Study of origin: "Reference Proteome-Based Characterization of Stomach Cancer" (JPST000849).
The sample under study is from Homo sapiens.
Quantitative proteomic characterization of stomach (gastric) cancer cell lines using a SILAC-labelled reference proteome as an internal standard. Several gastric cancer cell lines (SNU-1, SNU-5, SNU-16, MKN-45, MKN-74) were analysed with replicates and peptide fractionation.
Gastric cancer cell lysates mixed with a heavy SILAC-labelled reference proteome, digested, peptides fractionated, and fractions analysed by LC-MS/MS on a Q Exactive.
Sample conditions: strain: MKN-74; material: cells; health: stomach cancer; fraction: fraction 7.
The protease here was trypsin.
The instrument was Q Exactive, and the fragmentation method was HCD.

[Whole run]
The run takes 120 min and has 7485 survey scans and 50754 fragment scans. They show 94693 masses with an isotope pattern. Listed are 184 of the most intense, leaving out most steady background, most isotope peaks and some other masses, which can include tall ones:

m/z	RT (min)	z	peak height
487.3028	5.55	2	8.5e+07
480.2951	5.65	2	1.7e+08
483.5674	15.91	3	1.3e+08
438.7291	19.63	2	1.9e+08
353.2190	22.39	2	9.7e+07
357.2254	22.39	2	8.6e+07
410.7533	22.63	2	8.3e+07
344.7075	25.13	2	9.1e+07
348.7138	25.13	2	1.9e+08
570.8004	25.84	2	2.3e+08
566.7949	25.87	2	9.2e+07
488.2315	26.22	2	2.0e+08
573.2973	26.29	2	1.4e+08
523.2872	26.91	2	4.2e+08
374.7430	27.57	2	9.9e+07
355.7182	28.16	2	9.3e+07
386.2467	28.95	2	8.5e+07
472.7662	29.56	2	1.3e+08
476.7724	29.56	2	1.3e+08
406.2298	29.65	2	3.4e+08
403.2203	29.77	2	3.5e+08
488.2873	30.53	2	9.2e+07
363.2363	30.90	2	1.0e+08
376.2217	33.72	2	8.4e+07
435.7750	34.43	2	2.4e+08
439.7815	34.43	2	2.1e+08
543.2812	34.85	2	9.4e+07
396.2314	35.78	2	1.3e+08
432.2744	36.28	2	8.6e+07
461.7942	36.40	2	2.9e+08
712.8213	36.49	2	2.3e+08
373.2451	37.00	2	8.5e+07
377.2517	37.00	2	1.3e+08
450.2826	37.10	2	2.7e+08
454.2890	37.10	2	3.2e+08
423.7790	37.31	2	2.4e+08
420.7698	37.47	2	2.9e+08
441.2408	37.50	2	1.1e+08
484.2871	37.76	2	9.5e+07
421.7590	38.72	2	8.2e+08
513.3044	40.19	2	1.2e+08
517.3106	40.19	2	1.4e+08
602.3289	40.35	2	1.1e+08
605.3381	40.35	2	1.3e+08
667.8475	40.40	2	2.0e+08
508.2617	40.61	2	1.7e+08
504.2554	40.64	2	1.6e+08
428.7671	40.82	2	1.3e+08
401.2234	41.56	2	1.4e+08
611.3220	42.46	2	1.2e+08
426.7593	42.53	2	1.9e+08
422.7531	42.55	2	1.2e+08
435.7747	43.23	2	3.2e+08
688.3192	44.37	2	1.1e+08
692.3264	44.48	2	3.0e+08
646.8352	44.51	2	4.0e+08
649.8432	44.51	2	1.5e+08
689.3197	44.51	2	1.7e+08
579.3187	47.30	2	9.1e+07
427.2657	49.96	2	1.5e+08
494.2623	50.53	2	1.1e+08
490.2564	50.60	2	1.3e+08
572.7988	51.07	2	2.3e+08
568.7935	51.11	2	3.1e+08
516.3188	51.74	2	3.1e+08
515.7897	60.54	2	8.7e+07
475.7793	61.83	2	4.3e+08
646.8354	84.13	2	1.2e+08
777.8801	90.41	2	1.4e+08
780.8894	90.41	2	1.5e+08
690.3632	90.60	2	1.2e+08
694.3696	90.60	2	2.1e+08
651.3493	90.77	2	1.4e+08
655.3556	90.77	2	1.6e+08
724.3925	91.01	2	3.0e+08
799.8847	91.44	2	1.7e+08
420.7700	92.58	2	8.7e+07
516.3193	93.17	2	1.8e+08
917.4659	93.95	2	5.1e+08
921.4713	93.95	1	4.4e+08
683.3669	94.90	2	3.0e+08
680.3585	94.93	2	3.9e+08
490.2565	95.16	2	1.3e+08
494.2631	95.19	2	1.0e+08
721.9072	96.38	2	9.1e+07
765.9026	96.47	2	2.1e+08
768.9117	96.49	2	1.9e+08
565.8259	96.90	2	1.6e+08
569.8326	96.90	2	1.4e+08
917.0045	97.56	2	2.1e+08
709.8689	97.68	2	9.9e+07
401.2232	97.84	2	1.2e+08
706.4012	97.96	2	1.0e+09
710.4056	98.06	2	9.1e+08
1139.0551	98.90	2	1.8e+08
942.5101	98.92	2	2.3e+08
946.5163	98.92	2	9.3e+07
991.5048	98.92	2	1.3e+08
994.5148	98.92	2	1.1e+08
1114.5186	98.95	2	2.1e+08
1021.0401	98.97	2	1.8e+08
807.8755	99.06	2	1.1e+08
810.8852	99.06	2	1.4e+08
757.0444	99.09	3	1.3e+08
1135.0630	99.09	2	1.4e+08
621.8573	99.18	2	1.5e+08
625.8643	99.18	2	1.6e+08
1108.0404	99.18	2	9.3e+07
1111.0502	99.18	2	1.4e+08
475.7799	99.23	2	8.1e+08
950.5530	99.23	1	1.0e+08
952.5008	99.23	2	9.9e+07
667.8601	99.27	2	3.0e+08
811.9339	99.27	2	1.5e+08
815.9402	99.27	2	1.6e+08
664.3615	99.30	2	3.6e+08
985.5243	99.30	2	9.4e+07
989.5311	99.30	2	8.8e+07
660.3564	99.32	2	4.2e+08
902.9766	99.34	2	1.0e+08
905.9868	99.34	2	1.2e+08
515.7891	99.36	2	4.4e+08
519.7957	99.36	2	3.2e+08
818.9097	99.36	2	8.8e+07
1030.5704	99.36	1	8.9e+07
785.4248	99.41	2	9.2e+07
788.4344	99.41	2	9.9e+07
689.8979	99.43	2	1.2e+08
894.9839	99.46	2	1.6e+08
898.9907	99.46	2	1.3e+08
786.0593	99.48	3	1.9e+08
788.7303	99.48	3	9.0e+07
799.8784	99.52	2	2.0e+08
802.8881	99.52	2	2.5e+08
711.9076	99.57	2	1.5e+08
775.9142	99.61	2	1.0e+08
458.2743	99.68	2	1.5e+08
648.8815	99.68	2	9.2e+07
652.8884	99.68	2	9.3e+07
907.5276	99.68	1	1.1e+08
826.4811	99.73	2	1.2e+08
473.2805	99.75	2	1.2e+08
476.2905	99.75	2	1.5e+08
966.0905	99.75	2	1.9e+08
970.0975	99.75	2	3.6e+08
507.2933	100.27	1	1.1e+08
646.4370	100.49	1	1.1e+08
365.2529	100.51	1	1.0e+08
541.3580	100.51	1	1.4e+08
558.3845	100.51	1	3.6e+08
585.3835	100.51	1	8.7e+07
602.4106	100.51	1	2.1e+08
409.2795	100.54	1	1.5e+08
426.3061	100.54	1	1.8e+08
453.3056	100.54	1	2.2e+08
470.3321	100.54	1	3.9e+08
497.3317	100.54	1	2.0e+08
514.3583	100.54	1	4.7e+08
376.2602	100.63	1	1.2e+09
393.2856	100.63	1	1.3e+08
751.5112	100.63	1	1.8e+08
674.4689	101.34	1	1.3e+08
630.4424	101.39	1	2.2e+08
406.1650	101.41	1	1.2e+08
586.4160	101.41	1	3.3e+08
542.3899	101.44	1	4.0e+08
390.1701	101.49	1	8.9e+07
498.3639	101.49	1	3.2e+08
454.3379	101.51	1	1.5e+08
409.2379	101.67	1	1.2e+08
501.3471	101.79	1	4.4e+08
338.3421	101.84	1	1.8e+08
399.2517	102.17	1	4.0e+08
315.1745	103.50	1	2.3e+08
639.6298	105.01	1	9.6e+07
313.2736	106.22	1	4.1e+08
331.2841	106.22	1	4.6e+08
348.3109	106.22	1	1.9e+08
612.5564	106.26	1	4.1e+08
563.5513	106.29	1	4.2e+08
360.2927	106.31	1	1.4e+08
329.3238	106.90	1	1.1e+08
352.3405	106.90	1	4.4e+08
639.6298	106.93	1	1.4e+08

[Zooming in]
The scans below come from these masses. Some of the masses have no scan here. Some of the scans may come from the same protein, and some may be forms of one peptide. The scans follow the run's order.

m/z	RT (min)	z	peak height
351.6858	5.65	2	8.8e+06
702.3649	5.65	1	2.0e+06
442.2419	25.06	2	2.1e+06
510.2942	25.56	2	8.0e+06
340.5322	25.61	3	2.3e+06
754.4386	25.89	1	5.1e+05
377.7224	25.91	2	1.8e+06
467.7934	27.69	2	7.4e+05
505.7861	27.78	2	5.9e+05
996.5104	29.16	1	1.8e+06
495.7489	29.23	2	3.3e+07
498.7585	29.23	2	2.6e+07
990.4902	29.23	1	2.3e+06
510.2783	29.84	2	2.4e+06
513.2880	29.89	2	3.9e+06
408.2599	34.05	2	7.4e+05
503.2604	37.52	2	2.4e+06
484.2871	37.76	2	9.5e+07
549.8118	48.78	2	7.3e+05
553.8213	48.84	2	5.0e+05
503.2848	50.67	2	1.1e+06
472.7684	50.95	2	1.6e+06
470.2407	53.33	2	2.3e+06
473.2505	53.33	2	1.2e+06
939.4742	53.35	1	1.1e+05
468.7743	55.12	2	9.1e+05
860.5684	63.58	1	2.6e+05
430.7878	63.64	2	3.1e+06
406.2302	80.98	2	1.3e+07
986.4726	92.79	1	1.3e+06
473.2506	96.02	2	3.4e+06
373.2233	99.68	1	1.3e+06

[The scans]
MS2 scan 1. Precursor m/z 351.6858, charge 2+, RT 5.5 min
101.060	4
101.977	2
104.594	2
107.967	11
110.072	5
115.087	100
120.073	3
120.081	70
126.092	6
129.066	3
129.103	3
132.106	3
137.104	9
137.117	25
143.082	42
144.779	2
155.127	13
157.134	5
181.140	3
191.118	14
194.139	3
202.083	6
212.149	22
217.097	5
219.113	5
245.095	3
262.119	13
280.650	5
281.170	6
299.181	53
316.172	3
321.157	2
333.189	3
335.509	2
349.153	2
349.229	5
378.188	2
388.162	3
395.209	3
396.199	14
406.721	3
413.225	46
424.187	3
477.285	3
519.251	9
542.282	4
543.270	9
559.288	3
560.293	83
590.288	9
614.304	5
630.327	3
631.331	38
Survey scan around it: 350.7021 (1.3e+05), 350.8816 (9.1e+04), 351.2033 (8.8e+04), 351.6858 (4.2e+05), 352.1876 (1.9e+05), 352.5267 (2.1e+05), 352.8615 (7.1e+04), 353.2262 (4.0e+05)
Ions assigned:
y1+ +K(+8): 155.127
y2+ +G: 212.149
y3+ +S: 299.181
y4+ +N: 413.225
y5+ +F: 560.293
y5++: 280.650
y6+ +A: 631.331
y6++: 316.172
b2+ +AA: 143.082
y1-H2O+: 137.117
y2-H2O+: 194.139
y3-H2O+: 281.170
y4-NH3+: 396.199
y5-H2O+: 542.282
y5-NH3+: 543.270
y6-NH3+: 614.304
a2+: 115.087
AF-CO internal: 191.118
NS internal: 202.083
AF internal: 219.113
FN internal: 262.119
FNS internal: 349.153
immonium F: 120.081
Candidate: AAFNSGK(+8)
ID confidence: high, 99%
From: Glyceraldehyde-3-phosphate dehydrogenase (GAPDH, P04406)

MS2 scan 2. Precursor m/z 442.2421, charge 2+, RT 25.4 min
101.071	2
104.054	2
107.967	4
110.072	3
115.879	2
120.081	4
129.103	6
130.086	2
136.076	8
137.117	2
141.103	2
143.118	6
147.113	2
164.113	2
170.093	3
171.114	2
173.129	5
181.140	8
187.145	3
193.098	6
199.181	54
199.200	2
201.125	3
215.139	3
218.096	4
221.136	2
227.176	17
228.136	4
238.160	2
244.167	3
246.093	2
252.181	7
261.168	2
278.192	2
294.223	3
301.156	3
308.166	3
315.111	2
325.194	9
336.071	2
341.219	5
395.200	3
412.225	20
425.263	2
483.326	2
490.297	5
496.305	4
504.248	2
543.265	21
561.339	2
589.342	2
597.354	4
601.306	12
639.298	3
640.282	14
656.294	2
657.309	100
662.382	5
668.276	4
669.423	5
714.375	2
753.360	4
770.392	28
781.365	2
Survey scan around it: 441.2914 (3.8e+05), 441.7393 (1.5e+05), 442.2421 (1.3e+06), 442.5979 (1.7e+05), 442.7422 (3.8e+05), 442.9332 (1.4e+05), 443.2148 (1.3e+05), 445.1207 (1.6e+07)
Ions assigned:
y1+ +R(+6): 181.140
y2+ +G: 238.160
y3+ +S: 325.194
y4+ +S: 412.225
y5+ +M: 543.265
y6+ +N: 657.309
y7+ +L: 770.392
b2+ +IL: 227.176
b3+ +N: 341.219
y1-NH3+: 164.113
y2-NH3+: 221.136
y3-NH3+: 308.166
y4-NH3+: 395.200
y6-H2O+: 639.298
y6-NH3+: 640.282
y7-NH3+: 753.360
a2+: 199.181
NM-CO internal: 218.096
LN internal: 228.136
NM internal: 246.093
immonium M: 104.054
Candidate: ILNMSSGR(+6)
ID confidence: high, 99%
From: 3-hydroxyisobutyrate dehydrogenase, mitochondrial (HIBADH, P31937)

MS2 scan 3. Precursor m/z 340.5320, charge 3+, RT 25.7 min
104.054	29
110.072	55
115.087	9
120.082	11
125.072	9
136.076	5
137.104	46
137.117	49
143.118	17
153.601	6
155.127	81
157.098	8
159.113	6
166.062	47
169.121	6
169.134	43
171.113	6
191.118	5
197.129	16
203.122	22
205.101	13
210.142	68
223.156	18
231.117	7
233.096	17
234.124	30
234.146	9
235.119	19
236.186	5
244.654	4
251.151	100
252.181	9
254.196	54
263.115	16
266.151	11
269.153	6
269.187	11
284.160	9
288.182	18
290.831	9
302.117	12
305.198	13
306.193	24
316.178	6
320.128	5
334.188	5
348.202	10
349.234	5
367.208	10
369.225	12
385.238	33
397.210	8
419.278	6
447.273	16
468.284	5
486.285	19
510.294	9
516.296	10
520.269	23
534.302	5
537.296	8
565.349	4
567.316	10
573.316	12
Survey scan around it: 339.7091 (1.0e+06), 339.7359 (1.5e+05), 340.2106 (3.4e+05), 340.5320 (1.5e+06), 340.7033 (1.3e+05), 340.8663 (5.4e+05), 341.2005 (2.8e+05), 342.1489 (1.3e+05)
Ions assigned:
y1+ +K(+8): 155.127
y2+ +V: 254.196
y3+ +M: 385.238
y4+ +T: 486.285
y5+ +S: 573.316
b2+ +IH: 251.151
b3+ +P: 348.202
b4+ +V: 447.273
b5+ +S: 534.302
y1-H2O+: 137.117
y2-H2O+: 236.186
b5-H2O+: 516.296
a2+: 223.156
a4+: 419.278
precursor++: 510.294
PVS-H2O internal: 266.151
PVS internal: 284.160
STM-H2O internal: 302.117
STM internal: 320.128
HPV internal: 334.188
immonium M: 104.054
immonium H: 110.072
Candidate: IHPVSTMVK(+8)
ID confidence: high, 99%
From: L-lactate dehydrogenase B chain (LDHB, P07195)

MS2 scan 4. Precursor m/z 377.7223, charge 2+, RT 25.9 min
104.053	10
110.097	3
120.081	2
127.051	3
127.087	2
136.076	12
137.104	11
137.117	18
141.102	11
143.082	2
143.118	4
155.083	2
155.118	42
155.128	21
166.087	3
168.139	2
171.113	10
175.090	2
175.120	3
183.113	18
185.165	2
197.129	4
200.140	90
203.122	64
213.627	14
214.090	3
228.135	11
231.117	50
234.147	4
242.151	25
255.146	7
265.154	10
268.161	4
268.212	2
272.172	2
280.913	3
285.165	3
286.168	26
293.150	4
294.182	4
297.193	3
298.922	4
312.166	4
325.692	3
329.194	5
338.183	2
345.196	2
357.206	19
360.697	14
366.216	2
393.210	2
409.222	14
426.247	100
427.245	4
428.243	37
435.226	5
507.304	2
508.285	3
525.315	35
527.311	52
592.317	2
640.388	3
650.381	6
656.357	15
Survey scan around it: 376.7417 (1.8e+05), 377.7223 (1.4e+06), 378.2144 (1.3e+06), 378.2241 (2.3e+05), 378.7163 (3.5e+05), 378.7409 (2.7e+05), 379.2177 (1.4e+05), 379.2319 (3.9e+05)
Ions assigned:
y1+ +K(+8): 155.128
y2+ +M: 286.168
y3+ +A: 357.206
y4+ +A: 428.243
y5+ +V: 527.311
b2+ +NI: 228.135
y1-H2O+: 137.117
a2+: 200.140
VAA internal: 242.151
immonium M: 104.053
Candidate: NIVAAMK(+8)
ID confidence: high, 99%
From: Flavin reductase (NADPH) (BLVRB, P30043)

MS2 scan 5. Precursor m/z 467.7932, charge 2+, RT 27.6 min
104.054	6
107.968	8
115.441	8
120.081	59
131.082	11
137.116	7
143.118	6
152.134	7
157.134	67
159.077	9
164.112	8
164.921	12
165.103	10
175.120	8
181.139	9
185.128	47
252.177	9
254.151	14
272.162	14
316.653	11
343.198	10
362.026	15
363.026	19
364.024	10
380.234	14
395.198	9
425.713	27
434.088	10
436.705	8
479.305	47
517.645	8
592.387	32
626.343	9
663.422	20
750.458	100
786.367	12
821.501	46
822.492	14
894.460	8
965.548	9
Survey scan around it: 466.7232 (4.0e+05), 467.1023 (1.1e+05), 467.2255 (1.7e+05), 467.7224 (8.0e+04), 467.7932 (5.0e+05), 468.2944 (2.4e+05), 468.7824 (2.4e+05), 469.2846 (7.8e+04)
Ions assigned:
y1+ +R(+6): 181.139
y2+ +A: 252.177
y3+ +Q: 380.234
y4+ +V: 479.305
y5+ +I: 592.387
y6+ +A: 663.422
y7+ +S: 750.458
y8+ +A: 821.501
b2+ +IA: 185.128
b3+ +S: 272.162
b4+ +A: 343.198
y1-NH3+: 164.112
b3-H2O+: 254.151
a2+: 157.134
AS-CO internal: 131.082
AS internal: 159.077
Candidate: IASAIVQAR(+6)
ID confidence: high, 99%
From: 12S rRNA N(4)-cytidine methyltransferase METTL15 (METTL15, A6NJ78)

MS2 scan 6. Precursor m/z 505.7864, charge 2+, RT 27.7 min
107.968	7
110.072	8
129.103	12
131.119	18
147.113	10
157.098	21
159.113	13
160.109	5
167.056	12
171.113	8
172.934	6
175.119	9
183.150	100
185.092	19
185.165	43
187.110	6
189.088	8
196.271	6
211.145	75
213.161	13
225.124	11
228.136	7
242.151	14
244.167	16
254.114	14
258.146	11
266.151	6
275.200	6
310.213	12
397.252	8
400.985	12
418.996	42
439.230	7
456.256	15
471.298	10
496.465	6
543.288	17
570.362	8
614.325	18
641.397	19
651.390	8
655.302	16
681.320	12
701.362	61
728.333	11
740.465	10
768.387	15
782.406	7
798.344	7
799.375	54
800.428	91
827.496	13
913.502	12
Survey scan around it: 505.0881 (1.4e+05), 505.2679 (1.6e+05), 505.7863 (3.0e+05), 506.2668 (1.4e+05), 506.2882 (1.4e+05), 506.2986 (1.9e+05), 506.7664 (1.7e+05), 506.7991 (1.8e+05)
Ions assigned:
y1+ +R: 175.119
y4+ +PPS: 456.256
y5+ +S: 543.288
y6+ +A: 614.325
y7+ +S: 701.362
y8+ +V: 800.428
y9+ +I: 913.502
b2+ +PI: 211.145
b3+ +V: 310.213
b4+ +S: 397.252
y4-NH3+: 439.230
y8-H2O+: 782.406
a2+: 183.150
SP-CO internal: 157.098
VS-CO internal: 159.113
SP internal: 185.092
IV-CO internal: 185.165
VS internal: 187.110
IV internal: 213.161
VSA internal: 258.146
Candidate: PIVSASPPSR
ID confidence: high, 99%
From: RNA-binding protein 33 (RBM33, Q96EV2)

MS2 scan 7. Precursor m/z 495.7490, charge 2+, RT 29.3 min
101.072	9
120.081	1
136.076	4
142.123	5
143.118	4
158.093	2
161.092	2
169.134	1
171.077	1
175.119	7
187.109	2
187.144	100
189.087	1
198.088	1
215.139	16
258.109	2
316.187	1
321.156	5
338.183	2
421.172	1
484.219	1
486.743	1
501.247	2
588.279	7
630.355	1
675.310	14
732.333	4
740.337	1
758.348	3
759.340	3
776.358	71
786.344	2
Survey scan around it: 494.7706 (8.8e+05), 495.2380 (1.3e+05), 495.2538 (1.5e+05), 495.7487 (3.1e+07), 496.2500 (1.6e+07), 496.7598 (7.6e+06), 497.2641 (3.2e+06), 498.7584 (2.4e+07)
Ions assigned:
y1+ +R: 175.119
y2+ +Y: 338.183
y3+ +Y: 501.247
y4+ +S: 588.279
y5+ +S: 675.310
y6+ +T: 776.358
b2+ +TI: 215.139
b3+ +T: 316.187
y1-NH3+: 158.093
y2-NH3+: 321.156
y3-NH3+: 484.219
y6-H2O+: 758.348
y6-NH3+: 759.340
a2+: 187.144
precursor-H2O++: 486.743
TS-CO internal: 161.092
TS-H2O internal: 171.077
TS internal: 189.087
immonium Y: 136.076
Candidate: TITSSYYR
ID confidence: high, 99%
From: Ras-related protein Rab-1B (RAB1B, Q9H0U4) (or a close relative)

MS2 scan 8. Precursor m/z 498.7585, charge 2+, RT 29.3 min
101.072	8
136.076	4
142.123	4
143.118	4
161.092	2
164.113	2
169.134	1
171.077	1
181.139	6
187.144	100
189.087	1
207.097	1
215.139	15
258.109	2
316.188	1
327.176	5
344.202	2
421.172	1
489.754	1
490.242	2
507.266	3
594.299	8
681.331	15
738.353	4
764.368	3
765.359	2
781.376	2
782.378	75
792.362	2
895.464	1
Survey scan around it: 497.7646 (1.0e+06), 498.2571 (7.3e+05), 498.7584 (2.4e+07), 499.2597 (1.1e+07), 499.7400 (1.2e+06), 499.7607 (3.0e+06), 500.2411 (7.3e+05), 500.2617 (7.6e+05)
Compared with scan 7, this peptide measures about 6.02 Da heavier. The peaks in common include that scan's b2+ and b3+. Shifted by that mass: scan 7's y1+ to 181.139, y2+ to 344.202, y3+ to 507.266, y4+ to 594.299, y5+ to 681.331.
Ions assigned:
y1+ +R(+6): 181.139
y2+ +Y: 344.202
y3+ +Y: 507.266
y4+ +S: 594.299
y5+ +S: 681.331
y6+ +T: 782.378
y7+ +I: 895.464
b2+ +TI: 215.139
b3+ +T: 316.188
y1-NH3+: 164.113
y2-NH3+: 327.176
y6-H2O+: 764.368
y6-NH3+: 765.359
a2+: 187.144
precursor-H2O++: 489.754
TS-CO internal: 161.092
TS-H2O internal: 171.077
TS internal: 189.087
immonium Y: 136.076
Candidate: TITSSYYR(+6)
ID confidence: high, 99%
From: Ras-related protein Rab-1B (RAB1B, Q9H0U4) (or a close relative)

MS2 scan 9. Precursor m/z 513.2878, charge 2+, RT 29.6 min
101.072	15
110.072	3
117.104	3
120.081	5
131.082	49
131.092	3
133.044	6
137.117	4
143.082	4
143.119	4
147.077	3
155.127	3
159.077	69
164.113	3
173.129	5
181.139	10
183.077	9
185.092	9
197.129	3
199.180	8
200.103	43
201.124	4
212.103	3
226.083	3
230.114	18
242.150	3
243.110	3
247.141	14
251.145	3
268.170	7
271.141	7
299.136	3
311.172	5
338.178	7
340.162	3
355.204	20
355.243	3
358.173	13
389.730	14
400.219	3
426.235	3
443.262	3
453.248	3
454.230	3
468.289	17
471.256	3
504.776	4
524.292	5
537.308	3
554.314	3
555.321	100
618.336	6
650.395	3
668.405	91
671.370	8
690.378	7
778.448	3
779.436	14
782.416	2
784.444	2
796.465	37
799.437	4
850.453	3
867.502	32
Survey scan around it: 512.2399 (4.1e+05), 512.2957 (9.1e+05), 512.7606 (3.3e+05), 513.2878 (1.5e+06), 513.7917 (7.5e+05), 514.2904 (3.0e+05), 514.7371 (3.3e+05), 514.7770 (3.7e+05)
Ions assigned:
y1+ +R(+6): 181.139
y2+ +S: 268.170
y3+ +S: 355.204
y4+ +L: 468.289
y5+ +S: 555.321
y6+ +L: 668.405
y7+ +Q: 796.465
y8+ +A: 867.502
b2+ +SA: 159.077
b3+ +A: 230.114
b4+ +Q: 358.173
b5+ +L: 471.256
b7+ +SL: 671.370
y1-NH3+: 164.113
y2-NH3+: 251.145
y3-NH3+: 338.178
y5-H2O+: 537.308
y6-H2O+: 650.395
y7-H2O+: 778.448
y7-NH3+: 779.436
y7-H2O++: 389.730
b3-H2O+: 212.103
b4-H2O+: 340.162
b5-H2O+: 453.248
b5-NH3+: 454.230
a2+: 131.082
a5+: 443.262
precursor-NH3++: 504.776
AA internal: 143.082
LS-CO internal: 173.129
AQ internal: 200.103
LS internal: 201.124
QL internal: 242.150
AAQ internal: 271.141
AQLS internal: 400.219
immonium Q: 101.072
Candidate: SAAQLSLSSR(+6)
ID confidence: high, 99%
From: Prostaglandin E synthase 2 (PTGES2, Q9H7Z7)

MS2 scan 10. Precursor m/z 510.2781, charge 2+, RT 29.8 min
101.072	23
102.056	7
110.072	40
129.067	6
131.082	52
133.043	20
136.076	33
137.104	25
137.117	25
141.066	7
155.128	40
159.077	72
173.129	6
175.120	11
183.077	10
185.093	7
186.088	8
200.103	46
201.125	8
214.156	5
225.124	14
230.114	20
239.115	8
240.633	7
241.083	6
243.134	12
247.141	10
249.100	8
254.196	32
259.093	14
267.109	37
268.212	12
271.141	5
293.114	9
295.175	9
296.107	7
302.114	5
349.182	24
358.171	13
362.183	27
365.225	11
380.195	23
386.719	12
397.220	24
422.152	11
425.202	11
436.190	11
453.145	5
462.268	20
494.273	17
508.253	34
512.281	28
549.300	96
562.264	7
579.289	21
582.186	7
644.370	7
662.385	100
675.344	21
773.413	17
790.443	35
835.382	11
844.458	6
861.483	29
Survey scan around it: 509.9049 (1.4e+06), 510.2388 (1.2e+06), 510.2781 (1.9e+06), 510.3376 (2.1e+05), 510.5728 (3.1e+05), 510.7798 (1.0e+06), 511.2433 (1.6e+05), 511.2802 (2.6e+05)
Compared with scan 9, this peptide measures about 6.02 Da lighter. The peaks in common include that scan's b2+, b3+ and b4+. Moved by the same mass: that scan's y1+ to 175.120, y3+ to 349.182, y4+ to 462.268, y5+ to 549.300, y6+ to 662.385.
Ions assigned:
y1+ +R: 175.120
y3+ +SS: 349.182
y4+ +L: 462.268
y5+ +S: 549.300
y6+ +L: 662.385
y7+ +Q: 790.443
y8+ +A: 861.483
b2+ +SA: 159.077
b3+ +A: 230.114
b4+ +Q: 358.171
y6-H2O+: 644.370
y7-NH3+: 773.413
y7-H2O++: 386.719
y8-NH3+: 844.458
b2-H2O+: 141.066
a2+: 131.082
LS-CO internal: 173.129
AQ internal: 200.103
LS internal: 201.125
AAQ internal: 271.141
immonium Q: 101.072
Candidate: SAAQLSLSSR
ID confidence: high, 99%
From: Prostaglandin E synthase 2 (PTGES2, Q9H7Z7)

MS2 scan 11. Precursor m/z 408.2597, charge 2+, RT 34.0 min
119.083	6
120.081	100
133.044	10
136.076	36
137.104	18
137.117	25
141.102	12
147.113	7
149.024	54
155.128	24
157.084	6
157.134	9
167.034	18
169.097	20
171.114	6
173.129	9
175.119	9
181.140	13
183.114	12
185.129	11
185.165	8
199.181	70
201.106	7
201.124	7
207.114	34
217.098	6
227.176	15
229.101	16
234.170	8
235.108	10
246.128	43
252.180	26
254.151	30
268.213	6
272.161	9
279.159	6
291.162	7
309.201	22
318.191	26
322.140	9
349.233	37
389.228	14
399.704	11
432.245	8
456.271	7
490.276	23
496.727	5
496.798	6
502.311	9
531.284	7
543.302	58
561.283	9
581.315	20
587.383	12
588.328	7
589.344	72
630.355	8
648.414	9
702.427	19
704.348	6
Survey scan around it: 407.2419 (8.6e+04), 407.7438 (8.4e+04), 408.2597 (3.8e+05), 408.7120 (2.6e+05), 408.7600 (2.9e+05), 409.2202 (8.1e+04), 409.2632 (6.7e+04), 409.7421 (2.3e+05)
Ions assigned:
y1+ +K(+8): 155.128
y2+ +Y: 318.191
y3+ +A: 389.228
y4+ +T: 490.276
y5+ +V: 589.344
y6+ +I: 702.427
b2+ +II: 227.176
y1-H2O+: 137.117
a2+: 199.181
VTA-H2O internal: 254.151
VTA internal: 272.161
immonium Y: 136.076
Candidate: IIVTAYK(+8)
ID confidence: high, 99%
From: Retinoblastoma-associated protein (RB1, P06400)

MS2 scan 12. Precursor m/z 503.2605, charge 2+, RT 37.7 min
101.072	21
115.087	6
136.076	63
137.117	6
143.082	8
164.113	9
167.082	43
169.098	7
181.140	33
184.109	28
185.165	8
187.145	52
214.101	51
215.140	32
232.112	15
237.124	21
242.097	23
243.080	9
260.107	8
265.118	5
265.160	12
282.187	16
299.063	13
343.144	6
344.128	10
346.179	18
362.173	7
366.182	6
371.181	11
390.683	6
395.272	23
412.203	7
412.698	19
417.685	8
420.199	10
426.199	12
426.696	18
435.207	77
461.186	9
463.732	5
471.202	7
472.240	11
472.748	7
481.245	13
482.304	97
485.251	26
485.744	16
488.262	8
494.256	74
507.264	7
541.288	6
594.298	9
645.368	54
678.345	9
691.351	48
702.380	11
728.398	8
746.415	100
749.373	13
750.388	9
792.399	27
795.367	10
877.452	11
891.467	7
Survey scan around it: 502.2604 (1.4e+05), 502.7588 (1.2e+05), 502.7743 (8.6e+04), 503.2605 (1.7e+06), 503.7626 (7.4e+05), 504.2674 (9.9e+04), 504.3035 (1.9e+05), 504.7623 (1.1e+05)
Ions assigned:
y1+ +R(+6): 181.140
y2+ +T: 282.187
y3+ +L: 395.272
y4+ +S: 482.304
y5+ +Y: 645.368
y6+ +T: 746.415
y7+ +M: 877.452
b2+ +QM: 260.107
y1-NH3+: 164.113
y2-NH3+: 265.160
y6-H2O+: 728.398
b2-H2O+: 242.097
b2-NH3+: 243.080
b3-H2O+: 343.144
b3-NH3+: 344.128
a1+: 101.072
a2+: 232.112
precursor-H2O++: 494.256
LT-CO internal: 187.145
LT internal: 215.140
TY-CO internal: 237.124
TY internal: 265.118
immonium Y: 136.076
Candidate: QMTYSLTR(+6)
ID confidence: high, 99%
From: Mitochondrial dicarboxylate carrier (SLC25A10, Q9UBX3)

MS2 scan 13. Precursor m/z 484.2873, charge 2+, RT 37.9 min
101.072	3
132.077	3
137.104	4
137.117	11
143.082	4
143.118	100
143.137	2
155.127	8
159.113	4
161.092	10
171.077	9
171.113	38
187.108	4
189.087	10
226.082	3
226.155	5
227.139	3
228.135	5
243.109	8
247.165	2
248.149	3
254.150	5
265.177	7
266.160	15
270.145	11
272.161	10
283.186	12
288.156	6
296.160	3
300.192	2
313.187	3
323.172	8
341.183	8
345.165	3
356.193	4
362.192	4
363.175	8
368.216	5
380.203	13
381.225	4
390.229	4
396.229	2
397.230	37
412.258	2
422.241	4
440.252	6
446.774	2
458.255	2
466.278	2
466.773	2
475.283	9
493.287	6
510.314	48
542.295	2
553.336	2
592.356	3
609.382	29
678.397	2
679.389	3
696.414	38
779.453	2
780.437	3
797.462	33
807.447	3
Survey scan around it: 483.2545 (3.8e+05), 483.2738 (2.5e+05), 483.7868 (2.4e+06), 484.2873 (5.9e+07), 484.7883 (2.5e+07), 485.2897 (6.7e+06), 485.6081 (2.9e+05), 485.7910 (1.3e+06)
Ions assigned:
y1+ +K(+8): 155.127
y2+ +Q: 283.186
y3+ +N: 397.230
y4+ +I: 510.314
y5+ +V: 609.382
y6+ +S: 696.414
y7+ +T: 797.462
b2+ +GL: 171.113
b3+ +T: 272.161
y1-H2O+: 137.117
y2-H2O+: 265.177
y2-NH3+: 266.160
y3-NH3+: 380.203
y4-NH3+: 493.287
y5-NH3+: 592.356
y6-H2O+: 678.397
y6-NH3+: 679.389
y7-H2O+: 779.453
y7-NH3+: 780.437
y7-H2O++: 390.229
y8-H2O++: 446.774
b3-H2O+: 254.150
b4-H2O+: 341.183
b5-H2O+: 440.252
b6-H2O+: 553.336
a2+: 143.118
precursor-H2O++: 475.283
SV-CO internal: 159.113
TS-CO internal: 161.092
TS-H2O internal: 171.077
SV internal: 187.108
TS internal: 189.087
IN internal: 228.135
NQ internal: 243.109
TSV-H2O internal: 270.145
TSV internal: 288.156
SVI internal: 300.192
INQ internal: 356.193
immonium Q: 101.072
Candidate: GLTSVINQK(+8)
ID confidence: high, 99%
From: L-lactate dehydrogenase B chain (LDHB, P07195)

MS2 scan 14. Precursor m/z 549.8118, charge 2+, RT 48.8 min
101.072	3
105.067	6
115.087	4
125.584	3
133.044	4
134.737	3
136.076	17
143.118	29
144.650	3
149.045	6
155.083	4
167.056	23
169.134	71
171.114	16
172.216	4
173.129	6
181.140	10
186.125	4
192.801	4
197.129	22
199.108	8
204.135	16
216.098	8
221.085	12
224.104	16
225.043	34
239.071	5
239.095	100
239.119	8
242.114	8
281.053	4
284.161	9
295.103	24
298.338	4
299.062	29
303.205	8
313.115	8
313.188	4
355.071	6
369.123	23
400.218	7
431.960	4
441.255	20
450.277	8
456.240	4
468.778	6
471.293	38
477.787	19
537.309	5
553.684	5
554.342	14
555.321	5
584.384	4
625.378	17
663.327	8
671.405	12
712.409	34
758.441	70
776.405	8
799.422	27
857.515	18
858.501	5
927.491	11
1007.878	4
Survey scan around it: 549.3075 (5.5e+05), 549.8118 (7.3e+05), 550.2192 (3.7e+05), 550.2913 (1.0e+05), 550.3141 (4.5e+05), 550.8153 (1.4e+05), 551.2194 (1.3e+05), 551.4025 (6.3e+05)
Ions assigned:
y2+ +GK: 204.135
y3+ +V: 303.205
y5+ +PA: 471.293
y6+ +L: 584.384
y7+ +S: 671.405
y8+ +S: 758.441
y9+ +V: 857.515
y10++ +P: 477.787
b3+ +GSP: 242.114
y2-H2O+: 186.125
y10-H2O++: 468.778
b3-H2O+: 224.104
SPV internal: 284.161
Candidate: GSPVSSLPAVGK
ID confidence: high, 99%
From: AT-rich interactive domain-containing protein 1B (ARID1B, Q8NFD5)

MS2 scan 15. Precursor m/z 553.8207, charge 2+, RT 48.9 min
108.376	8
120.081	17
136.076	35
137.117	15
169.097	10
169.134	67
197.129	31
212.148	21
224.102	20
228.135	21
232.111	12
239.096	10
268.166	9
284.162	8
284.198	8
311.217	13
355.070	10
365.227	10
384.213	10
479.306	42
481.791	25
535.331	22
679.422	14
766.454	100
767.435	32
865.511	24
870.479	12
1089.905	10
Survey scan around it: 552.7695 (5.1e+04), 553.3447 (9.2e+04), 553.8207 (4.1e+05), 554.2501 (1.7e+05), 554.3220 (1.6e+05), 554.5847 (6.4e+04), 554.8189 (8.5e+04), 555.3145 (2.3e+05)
Compared with scan 14, this peptide measures about 8.02 Da heavier. Moved by the same mass: scan 14's y2+ to 212.148, y3+ to 311.217, y5+ to 479.306, y7+ to 679.422, y8+ to 766.454.
Ions assigned:
y2+ +GK(+8): 212.148
y3+ +V: 311.217
y5+ +PA: 479.306
y7+ +SL: 679.422
y8+ +S: 766.454
y10++ +PV: 481.791
y1-H2O+: 137.117
y4-NH3+: 365.227
b3-H2O+: 224.102
PA internal: 169.097
PV-CO internal: 169.134
PV internal: 197.129
AVG internal: 228.135
PAV internal: 268.166
SPV internal: 284.162
Candidate: GSPVSSLPAVGK(+8)
ID confidence: high, 99%
From: AT-rich interactive domain-containing protein 1B (ARID1B, Q8NFD5)

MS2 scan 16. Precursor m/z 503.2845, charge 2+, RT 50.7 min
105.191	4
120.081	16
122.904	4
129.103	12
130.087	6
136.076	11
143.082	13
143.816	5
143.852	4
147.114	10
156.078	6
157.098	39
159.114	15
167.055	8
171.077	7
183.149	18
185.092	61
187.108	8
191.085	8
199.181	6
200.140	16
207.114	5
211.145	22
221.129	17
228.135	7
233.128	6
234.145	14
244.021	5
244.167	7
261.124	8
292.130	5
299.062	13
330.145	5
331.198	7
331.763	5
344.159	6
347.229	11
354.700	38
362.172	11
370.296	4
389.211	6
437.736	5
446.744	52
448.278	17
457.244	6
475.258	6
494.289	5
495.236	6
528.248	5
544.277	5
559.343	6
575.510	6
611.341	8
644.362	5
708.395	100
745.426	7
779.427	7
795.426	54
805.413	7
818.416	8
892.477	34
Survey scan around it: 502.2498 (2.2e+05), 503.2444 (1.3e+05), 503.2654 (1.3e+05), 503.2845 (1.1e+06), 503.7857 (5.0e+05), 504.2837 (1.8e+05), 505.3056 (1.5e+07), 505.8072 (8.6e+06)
Ions assigned:
y1+ +K: 147.114
y2+ +S: 234.145
y3+ +L: 347.229
y4+ +T: 448.278
y5+ +Y: 611.341
y6+ +P: 708.395
y6++: 354.700
y7+ +S: 795.426
y8+ +P: 892.477
y8++: 446.744
b2+ +IP: 211.145
y1-H2O+: 129.103
y1-NH3+: 130.087
y7-H2O++: 389.211
y8-H2O++: 437.736
a2+: 183.149
PS-CO internal: 157.098
PS internal: 185.092
PY-CO internal: 233.128
PY internal: 261.124
PYT-H2O internal: 344.159
PYT internal: 362.172
PYTL internal: 475.258
immonium Y: 136.076
Candidate: IPSPYTLSK
ID confidence: high, 99%
From: Calpain-7 (CAPN7, Q9Y6W3)

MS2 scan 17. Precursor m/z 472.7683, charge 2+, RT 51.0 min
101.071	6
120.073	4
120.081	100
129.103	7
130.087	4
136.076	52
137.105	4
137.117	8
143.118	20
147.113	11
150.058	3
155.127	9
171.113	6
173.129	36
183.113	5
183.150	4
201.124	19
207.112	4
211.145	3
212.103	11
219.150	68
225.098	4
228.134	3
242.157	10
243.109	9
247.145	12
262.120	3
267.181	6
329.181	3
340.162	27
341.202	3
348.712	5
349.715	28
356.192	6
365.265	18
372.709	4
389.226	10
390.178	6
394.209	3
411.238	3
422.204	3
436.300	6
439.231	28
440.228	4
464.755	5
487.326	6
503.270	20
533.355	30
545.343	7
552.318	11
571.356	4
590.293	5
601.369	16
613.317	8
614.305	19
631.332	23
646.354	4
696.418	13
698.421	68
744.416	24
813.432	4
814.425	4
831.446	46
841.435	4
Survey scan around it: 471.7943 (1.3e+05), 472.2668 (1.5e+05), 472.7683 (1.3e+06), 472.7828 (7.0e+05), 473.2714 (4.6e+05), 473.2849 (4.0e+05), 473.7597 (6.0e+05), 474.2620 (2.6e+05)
Ions assigned:
y1+ +K(+8): 155.127
y2+ +S: 242.157
y3+ +F: 389.226
y4+ +N: 503.270
y5+ +Q: 631.332
y6+ +I: 744.416
y6++: 372.709
y7+ +S: 831.446
b2+ +LS: 201.124
y1-H2O+: 137.117
y5-H2O+: 613.317
y5-NH3+: 614.305
y7-H2O+: 813.432
y7-NH3+: 814.425
b2-H2O+: 183.113
a2+: 173.129
SIQ internal: 329.181
IQN internal: 356.192
QNF internal: 390.178
immonium Q: 101.071
immonium F: 120.081
Candidate: LSIQNFSK(+8)
ID confidence: high, 99%
From: Retinoblastoma-associated protein (RB1, P06400)

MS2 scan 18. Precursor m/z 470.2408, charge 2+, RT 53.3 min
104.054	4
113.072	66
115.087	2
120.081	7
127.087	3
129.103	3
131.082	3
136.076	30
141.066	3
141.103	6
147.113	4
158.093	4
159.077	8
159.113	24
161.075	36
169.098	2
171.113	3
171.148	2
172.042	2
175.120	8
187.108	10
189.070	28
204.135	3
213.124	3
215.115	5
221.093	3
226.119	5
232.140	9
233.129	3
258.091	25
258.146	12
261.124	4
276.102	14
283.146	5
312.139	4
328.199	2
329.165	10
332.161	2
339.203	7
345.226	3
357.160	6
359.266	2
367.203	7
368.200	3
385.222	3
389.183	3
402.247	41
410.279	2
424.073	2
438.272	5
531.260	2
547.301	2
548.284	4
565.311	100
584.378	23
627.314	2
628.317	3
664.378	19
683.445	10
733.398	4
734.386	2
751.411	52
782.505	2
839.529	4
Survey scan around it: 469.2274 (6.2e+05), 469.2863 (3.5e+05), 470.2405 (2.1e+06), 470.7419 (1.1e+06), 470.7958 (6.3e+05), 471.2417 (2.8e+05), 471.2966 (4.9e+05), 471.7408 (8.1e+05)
Ions assigned:
y1+ +R: 175.120
y2+ +G: 232.140
y3+ +L: 345.226
y4+ +G: 402.247
y5+ +Y: 565.311
y6+ +V: 664.378
y7+ +S: 751.411
b2+ +GM: 189.070
b3+ +S: 276.102
y1-NH3+: 158.093
y2-NH3+: 215.115
y3-NH3+: 328.199
y4-NH3+: 385.222
y5-NH3+: 548.284
y7-H2O+: 733.398
y7-NH3+: 734.386
y7-H2O++: 367.203
b3-H2O+: 258.091
b4-H2O+: 357.160
a2+: 161.075
SV-CO internal: 159.113
SV-H2O internal: 169.098
GL internal: 171.113
SV internal: 187.108
YG internal: 221.093
immonium M: 104.054
immonium Y: 136.076
Candidate: GMSVYGLGR
ID confidence: high, 99%
From: Calponin-3 (CNN3, Q15417)

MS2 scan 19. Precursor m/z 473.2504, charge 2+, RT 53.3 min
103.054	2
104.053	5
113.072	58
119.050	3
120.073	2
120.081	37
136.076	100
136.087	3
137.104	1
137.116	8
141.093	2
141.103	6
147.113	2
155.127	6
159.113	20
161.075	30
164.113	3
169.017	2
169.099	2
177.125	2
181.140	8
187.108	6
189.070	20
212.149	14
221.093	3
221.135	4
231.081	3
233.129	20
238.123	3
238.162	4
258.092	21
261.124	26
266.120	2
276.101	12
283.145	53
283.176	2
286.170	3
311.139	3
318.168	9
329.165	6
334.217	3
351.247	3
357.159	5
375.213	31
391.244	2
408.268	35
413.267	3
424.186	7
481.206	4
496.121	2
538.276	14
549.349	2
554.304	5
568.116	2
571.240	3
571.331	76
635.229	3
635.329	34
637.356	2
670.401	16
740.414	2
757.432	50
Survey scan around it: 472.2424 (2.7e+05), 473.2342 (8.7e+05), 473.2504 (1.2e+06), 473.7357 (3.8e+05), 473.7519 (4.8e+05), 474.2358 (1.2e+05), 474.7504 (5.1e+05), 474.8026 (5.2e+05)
Compared with scan 18, this peptide measures about 6.02 Da heavier. The peaks in common include scan 18's b2+ and b3+. Moved by the same mass: that scan's y1+ to 181.140, y2+ to 238.162, y3+ to 351.247, y4+ to 408.268, y5+ to 571.331.
Ions assigned:
y1+ +R(+6): 181.140
y2+ +G: 238.162
y3+ +L: 351.247
y4+ +G: 408.268
y5+ +Y: 571.331
y5++: 286.170
y6+ +V: 670.401
y7+ +S: 757.432
b2+ +GM: 189.070
b3+ +S: 276.101
y1-NH3+: 164.113
y2-NH3+: 221.135
y3-NH3+: 334.217
y4-NH3+: 391.244
y5-NH3+: 554.304
y7-NH3+: 740.414
b3-H2O+: 258.092
b4-H2O+: 357.159
a2+: 161.075
SV-CO internal: 159.113
SV-H2O internal: 169.099
SV internal: 187.108
YG internal: 221.093
immonium M: 104.053
immonium Y: 136.076
Candidate: GMSVYGLGR(+6)
ID confidence: high, 99%
From: Calponin-3 (CNN3, Q15417)

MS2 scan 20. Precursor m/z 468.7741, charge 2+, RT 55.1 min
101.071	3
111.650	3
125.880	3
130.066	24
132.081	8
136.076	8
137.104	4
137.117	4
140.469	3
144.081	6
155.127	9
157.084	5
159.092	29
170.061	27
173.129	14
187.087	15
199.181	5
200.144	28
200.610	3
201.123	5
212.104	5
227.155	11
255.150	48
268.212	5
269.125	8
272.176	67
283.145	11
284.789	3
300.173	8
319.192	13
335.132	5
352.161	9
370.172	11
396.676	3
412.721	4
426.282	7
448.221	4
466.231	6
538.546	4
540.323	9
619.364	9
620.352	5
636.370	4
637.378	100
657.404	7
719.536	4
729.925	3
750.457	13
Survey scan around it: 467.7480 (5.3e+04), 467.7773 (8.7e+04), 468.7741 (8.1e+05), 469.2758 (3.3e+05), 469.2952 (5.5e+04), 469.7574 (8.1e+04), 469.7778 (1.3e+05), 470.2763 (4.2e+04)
Ions assigned:
y1+ +K(+8): 155.127
y2+ +L: 268.212
y4+ +GT: 426.282
y5+ +N: 540.323
y6+ +P: 637.378
y6++: 319.192
y7+ +L: 750.457
b2+ +WL: 300.173
y1-H2O+: 137.117
y6-H2O+: 619.364
y6-NH3+: 620.352
a2+: 272.176
PN internal: 212.104
PNG internal: 269.125
PNGT internal: 370.172
immonium W: 159.092
Candidate: WLPNGTLK(+8)
ID confidence: high, 99%
From: Long-chain-fatty-acid--CoA ligase 1 (ACSL1, P33121) (or a close relative)

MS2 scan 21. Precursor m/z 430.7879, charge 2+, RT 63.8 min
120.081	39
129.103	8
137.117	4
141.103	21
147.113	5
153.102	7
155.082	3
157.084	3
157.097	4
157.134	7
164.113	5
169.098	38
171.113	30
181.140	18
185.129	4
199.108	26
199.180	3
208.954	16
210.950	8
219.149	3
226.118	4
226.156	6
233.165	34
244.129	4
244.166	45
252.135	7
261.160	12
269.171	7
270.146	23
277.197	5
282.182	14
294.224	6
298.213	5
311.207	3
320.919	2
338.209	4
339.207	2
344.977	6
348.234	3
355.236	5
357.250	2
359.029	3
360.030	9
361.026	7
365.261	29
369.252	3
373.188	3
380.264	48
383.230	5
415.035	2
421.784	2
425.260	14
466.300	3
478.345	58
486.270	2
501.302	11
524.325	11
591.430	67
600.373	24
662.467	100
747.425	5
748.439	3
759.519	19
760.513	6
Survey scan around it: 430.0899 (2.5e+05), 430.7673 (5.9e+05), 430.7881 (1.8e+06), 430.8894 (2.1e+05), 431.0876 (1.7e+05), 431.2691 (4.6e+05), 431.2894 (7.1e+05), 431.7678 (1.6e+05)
Ions assigned:
y1+ +R(+6): 181.140
y2+ +L: 294.224
y3+ +A: 365.261
y4+ +I: 478.345
y5+ +L: 591.430
y6+ +A: 662.467
y7+ +P: 759.519
y7++: 380.264
b2+ +TP: 199.108
b3+ +A: 270.146
b4+ +L: 383.230
y1-NH3+: 164.113
y2-NH3+: 277.197
y3-NH3+: 348.234
b3-H2O+: 252.135
a2+: 171.113
a4+: 355.236
precursor-H2O++: 421.784
PA-CO internal: 141.103
AL-CO internal: 157.134
PA internal: 169.098
AL internal: 185.129
PAL internal: 282.182
ALI internal: 298.213
ALIA internal: 369.252
Candidate: TPALIALR(+6)
ID confidence: high, 99%
From: Aldo-keto reductase family 1 member C1 (AKR1C1, Q04828) (or a close relative)

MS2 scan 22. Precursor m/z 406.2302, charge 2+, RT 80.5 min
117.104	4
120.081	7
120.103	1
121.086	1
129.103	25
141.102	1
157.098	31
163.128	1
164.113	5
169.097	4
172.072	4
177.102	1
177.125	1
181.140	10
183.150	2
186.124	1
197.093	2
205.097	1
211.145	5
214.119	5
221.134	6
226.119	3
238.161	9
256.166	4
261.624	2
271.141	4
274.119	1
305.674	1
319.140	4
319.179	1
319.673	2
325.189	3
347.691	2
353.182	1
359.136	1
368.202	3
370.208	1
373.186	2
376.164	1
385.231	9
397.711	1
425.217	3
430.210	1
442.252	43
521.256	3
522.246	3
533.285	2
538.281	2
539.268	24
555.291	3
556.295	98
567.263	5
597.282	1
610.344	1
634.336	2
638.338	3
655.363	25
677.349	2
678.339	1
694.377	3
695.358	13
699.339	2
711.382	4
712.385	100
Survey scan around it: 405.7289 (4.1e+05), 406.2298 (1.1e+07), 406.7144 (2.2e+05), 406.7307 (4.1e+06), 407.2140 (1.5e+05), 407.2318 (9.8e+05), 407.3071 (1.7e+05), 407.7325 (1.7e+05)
Ions assigned:
y1+ +R(+6): 181.140
y2+ +G: 238.161
y3+ +F: 385.231
y4+ +G: 442.252
y5+ +N: 556.295
y6+ +V: 655.363
y7+ +G: 712.385
b2+ +VG: 157.098
b3+ +V: 256.166
b4+ +N: 370.208
y1-H2O+: 163.128
y1-NH3+: 164.113
y2-NH3+: 221.134
y3-NH3+: 368.202
y5-NH3+: 539.268
y6-NH3+: 638.338
y6-NH3++: 319.673
y7-NH3+: 695.358
b4-NH3+: 353.182
a2+: 129.103
NG internal: 172.072
GF-CO internal: 177.102
VN-CO internal: 186.124
GF internal: 205.097
VN internal: 214.119
GVN internal: 271.141
NGF internal: 319.140
NGFG internal: 376.164
immonium F: 120.081
immonium F iso1: 121.086
Candidate: VGVNGFGR(+6)
ID confidence: high, 99%
From: Glyceraldehyde-3-phosphate dehydrogenase (GAPDH, P04406)

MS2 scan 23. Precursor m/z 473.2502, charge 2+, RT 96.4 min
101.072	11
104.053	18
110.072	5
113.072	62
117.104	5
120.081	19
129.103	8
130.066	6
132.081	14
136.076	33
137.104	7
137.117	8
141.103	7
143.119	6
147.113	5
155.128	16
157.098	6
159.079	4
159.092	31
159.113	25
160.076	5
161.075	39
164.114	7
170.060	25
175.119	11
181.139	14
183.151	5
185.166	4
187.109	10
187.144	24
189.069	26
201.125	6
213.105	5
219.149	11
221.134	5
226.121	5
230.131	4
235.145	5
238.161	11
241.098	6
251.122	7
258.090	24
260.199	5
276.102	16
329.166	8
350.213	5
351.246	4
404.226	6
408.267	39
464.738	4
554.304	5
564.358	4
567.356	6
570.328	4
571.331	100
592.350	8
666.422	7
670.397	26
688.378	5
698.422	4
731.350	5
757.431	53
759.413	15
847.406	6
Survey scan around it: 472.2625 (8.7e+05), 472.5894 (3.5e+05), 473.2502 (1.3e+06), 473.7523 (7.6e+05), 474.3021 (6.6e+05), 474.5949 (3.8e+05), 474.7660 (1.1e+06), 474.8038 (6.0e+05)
Same precursor as scan 19, but 43 min later. Recurring here: that scan's b3+, y1+, y2+, y3+, y4+, y5+, y6+ and y7+.
Ions assigned:
y1+ +R(+6): 181.139
y2+ +G: 238.161
y3+ +L: 351.246
y4+ +G: 408.267
y5+ +Y: 571.331
y6+ +V: 670.397
y7+ +S: 757.431
b2+ +GM: 189.069
b3+ +S: 276.102
y1-NH3+: 164.114
y2-NH3+: 221.134
y5-NH3+: 554.304
b3-H2O+: 258.090
a2+: 161.075
precursor-NH3++: 464.738
SV-CO internal: 159.113
SV internal: 187.109
immonium M: 104.053
immonium Y: 136.076
Candidate: GMSVYGLGR(+6)
ID confidence: high, 99%
From: Calponin-3 (CNN3, Q15417)

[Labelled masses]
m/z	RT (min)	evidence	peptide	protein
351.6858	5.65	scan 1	AAFNSGK(+8)	GAPDH
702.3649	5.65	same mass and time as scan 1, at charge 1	AAFNSGK(+8)	GAPDH
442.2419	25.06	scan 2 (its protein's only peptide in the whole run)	ILNMSSGR(+6)	HIBADH (rests on one peptide)
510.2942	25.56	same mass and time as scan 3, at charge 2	IHPVSTMVK(+8)	LDHB
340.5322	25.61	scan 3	IHPVSTMVK(+8)	LDHB
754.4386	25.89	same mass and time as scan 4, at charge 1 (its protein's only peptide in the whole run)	NIVAAMK(+8)	BLVRB (rests on one peptide)
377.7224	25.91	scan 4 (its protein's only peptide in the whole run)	NIVAAMK(+8)	BLVRB (rests on one peptide)
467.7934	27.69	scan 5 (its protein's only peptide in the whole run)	IASAIVQAR(+6)	METTL15 (rests on one peptide)
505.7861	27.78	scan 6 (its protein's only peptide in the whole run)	PIVSASPPSR	RBM33 (rests on one peptide)
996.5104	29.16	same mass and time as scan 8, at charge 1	TITSSYYR(+6)	RAB1B (or a close relative)
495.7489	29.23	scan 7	TITSSYYR	RAB1B (or a close relative)
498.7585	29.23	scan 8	TITSSYYR(+6)	RAB1B (or a close relative)
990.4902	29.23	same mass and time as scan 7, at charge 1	TITSSYYR	RAB1B (or a close relative)
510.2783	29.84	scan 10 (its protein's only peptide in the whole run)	SAAQLSLSSR	PTGES2 (rests on one peptide)
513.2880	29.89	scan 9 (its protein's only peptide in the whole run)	SAAQLSLSSR(+6)	PTGES2 (rests on one peptide)
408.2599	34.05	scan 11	IIVTAYK(+8)	RB1
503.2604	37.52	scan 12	QMTYSLTR(+6)	SLC25A10
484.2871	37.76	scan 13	GLTSVINQK(+8)	LDHB
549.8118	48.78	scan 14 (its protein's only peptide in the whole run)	GSPVSSLPAVGK	ARID1B (rests on one peptide)
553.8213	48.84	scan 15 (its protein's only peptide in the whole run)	GSPVSSLPAVGK(+8)	ARID1B (rests on one peptide)
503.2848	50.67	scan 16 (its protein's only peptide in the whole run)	IPSPYTLSK	CAPN7 (rests on one peptide)
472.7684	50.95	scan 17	LSIQNFSK(+8)	RB1
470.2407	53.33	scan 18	GMSVYGLGR	CNN3
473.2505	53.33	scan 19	GMSVYGLGR(+6)	CNN3
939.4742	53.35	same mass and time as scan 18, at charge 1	GMSVYGLGR	CNN3
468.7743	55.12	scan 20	WLPNGTLK(+8)	ACSL1 (or a close relative)
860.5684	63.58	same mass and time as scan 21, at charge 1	TPALIALR(+6)	AKR1C1 (or a close relative)
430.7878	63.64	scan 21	TPALIALR(+6)	AKR1C1 (or a close relative)
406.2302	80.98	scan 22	VGVNGFGR(+6)	GAPDH
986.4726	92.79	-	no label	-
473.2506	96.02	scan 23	GMSVYGLGR(+6)	CNN3
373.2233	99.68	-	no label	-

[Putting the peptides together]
- Scans 1 and 22: 2 peptides of Glyceraldehyde-3-phosphate dehydrogenase (GAPDH, P04406). These scans cover residues 6-13 and 21-27 of its 335 residues.
- Scans 3 and 13: 2 peptides of L-lactate dehydrogenase B chain (LDHB, P07195). These scans cover residues 271-279 and 300-308 of its 334 residues.
- Scans 11 and 17: 2 peptides of Retinoblastoma-associated protein (RB1, P06400). These scans cover residues 468-475 and 723-729 of its 928 residues.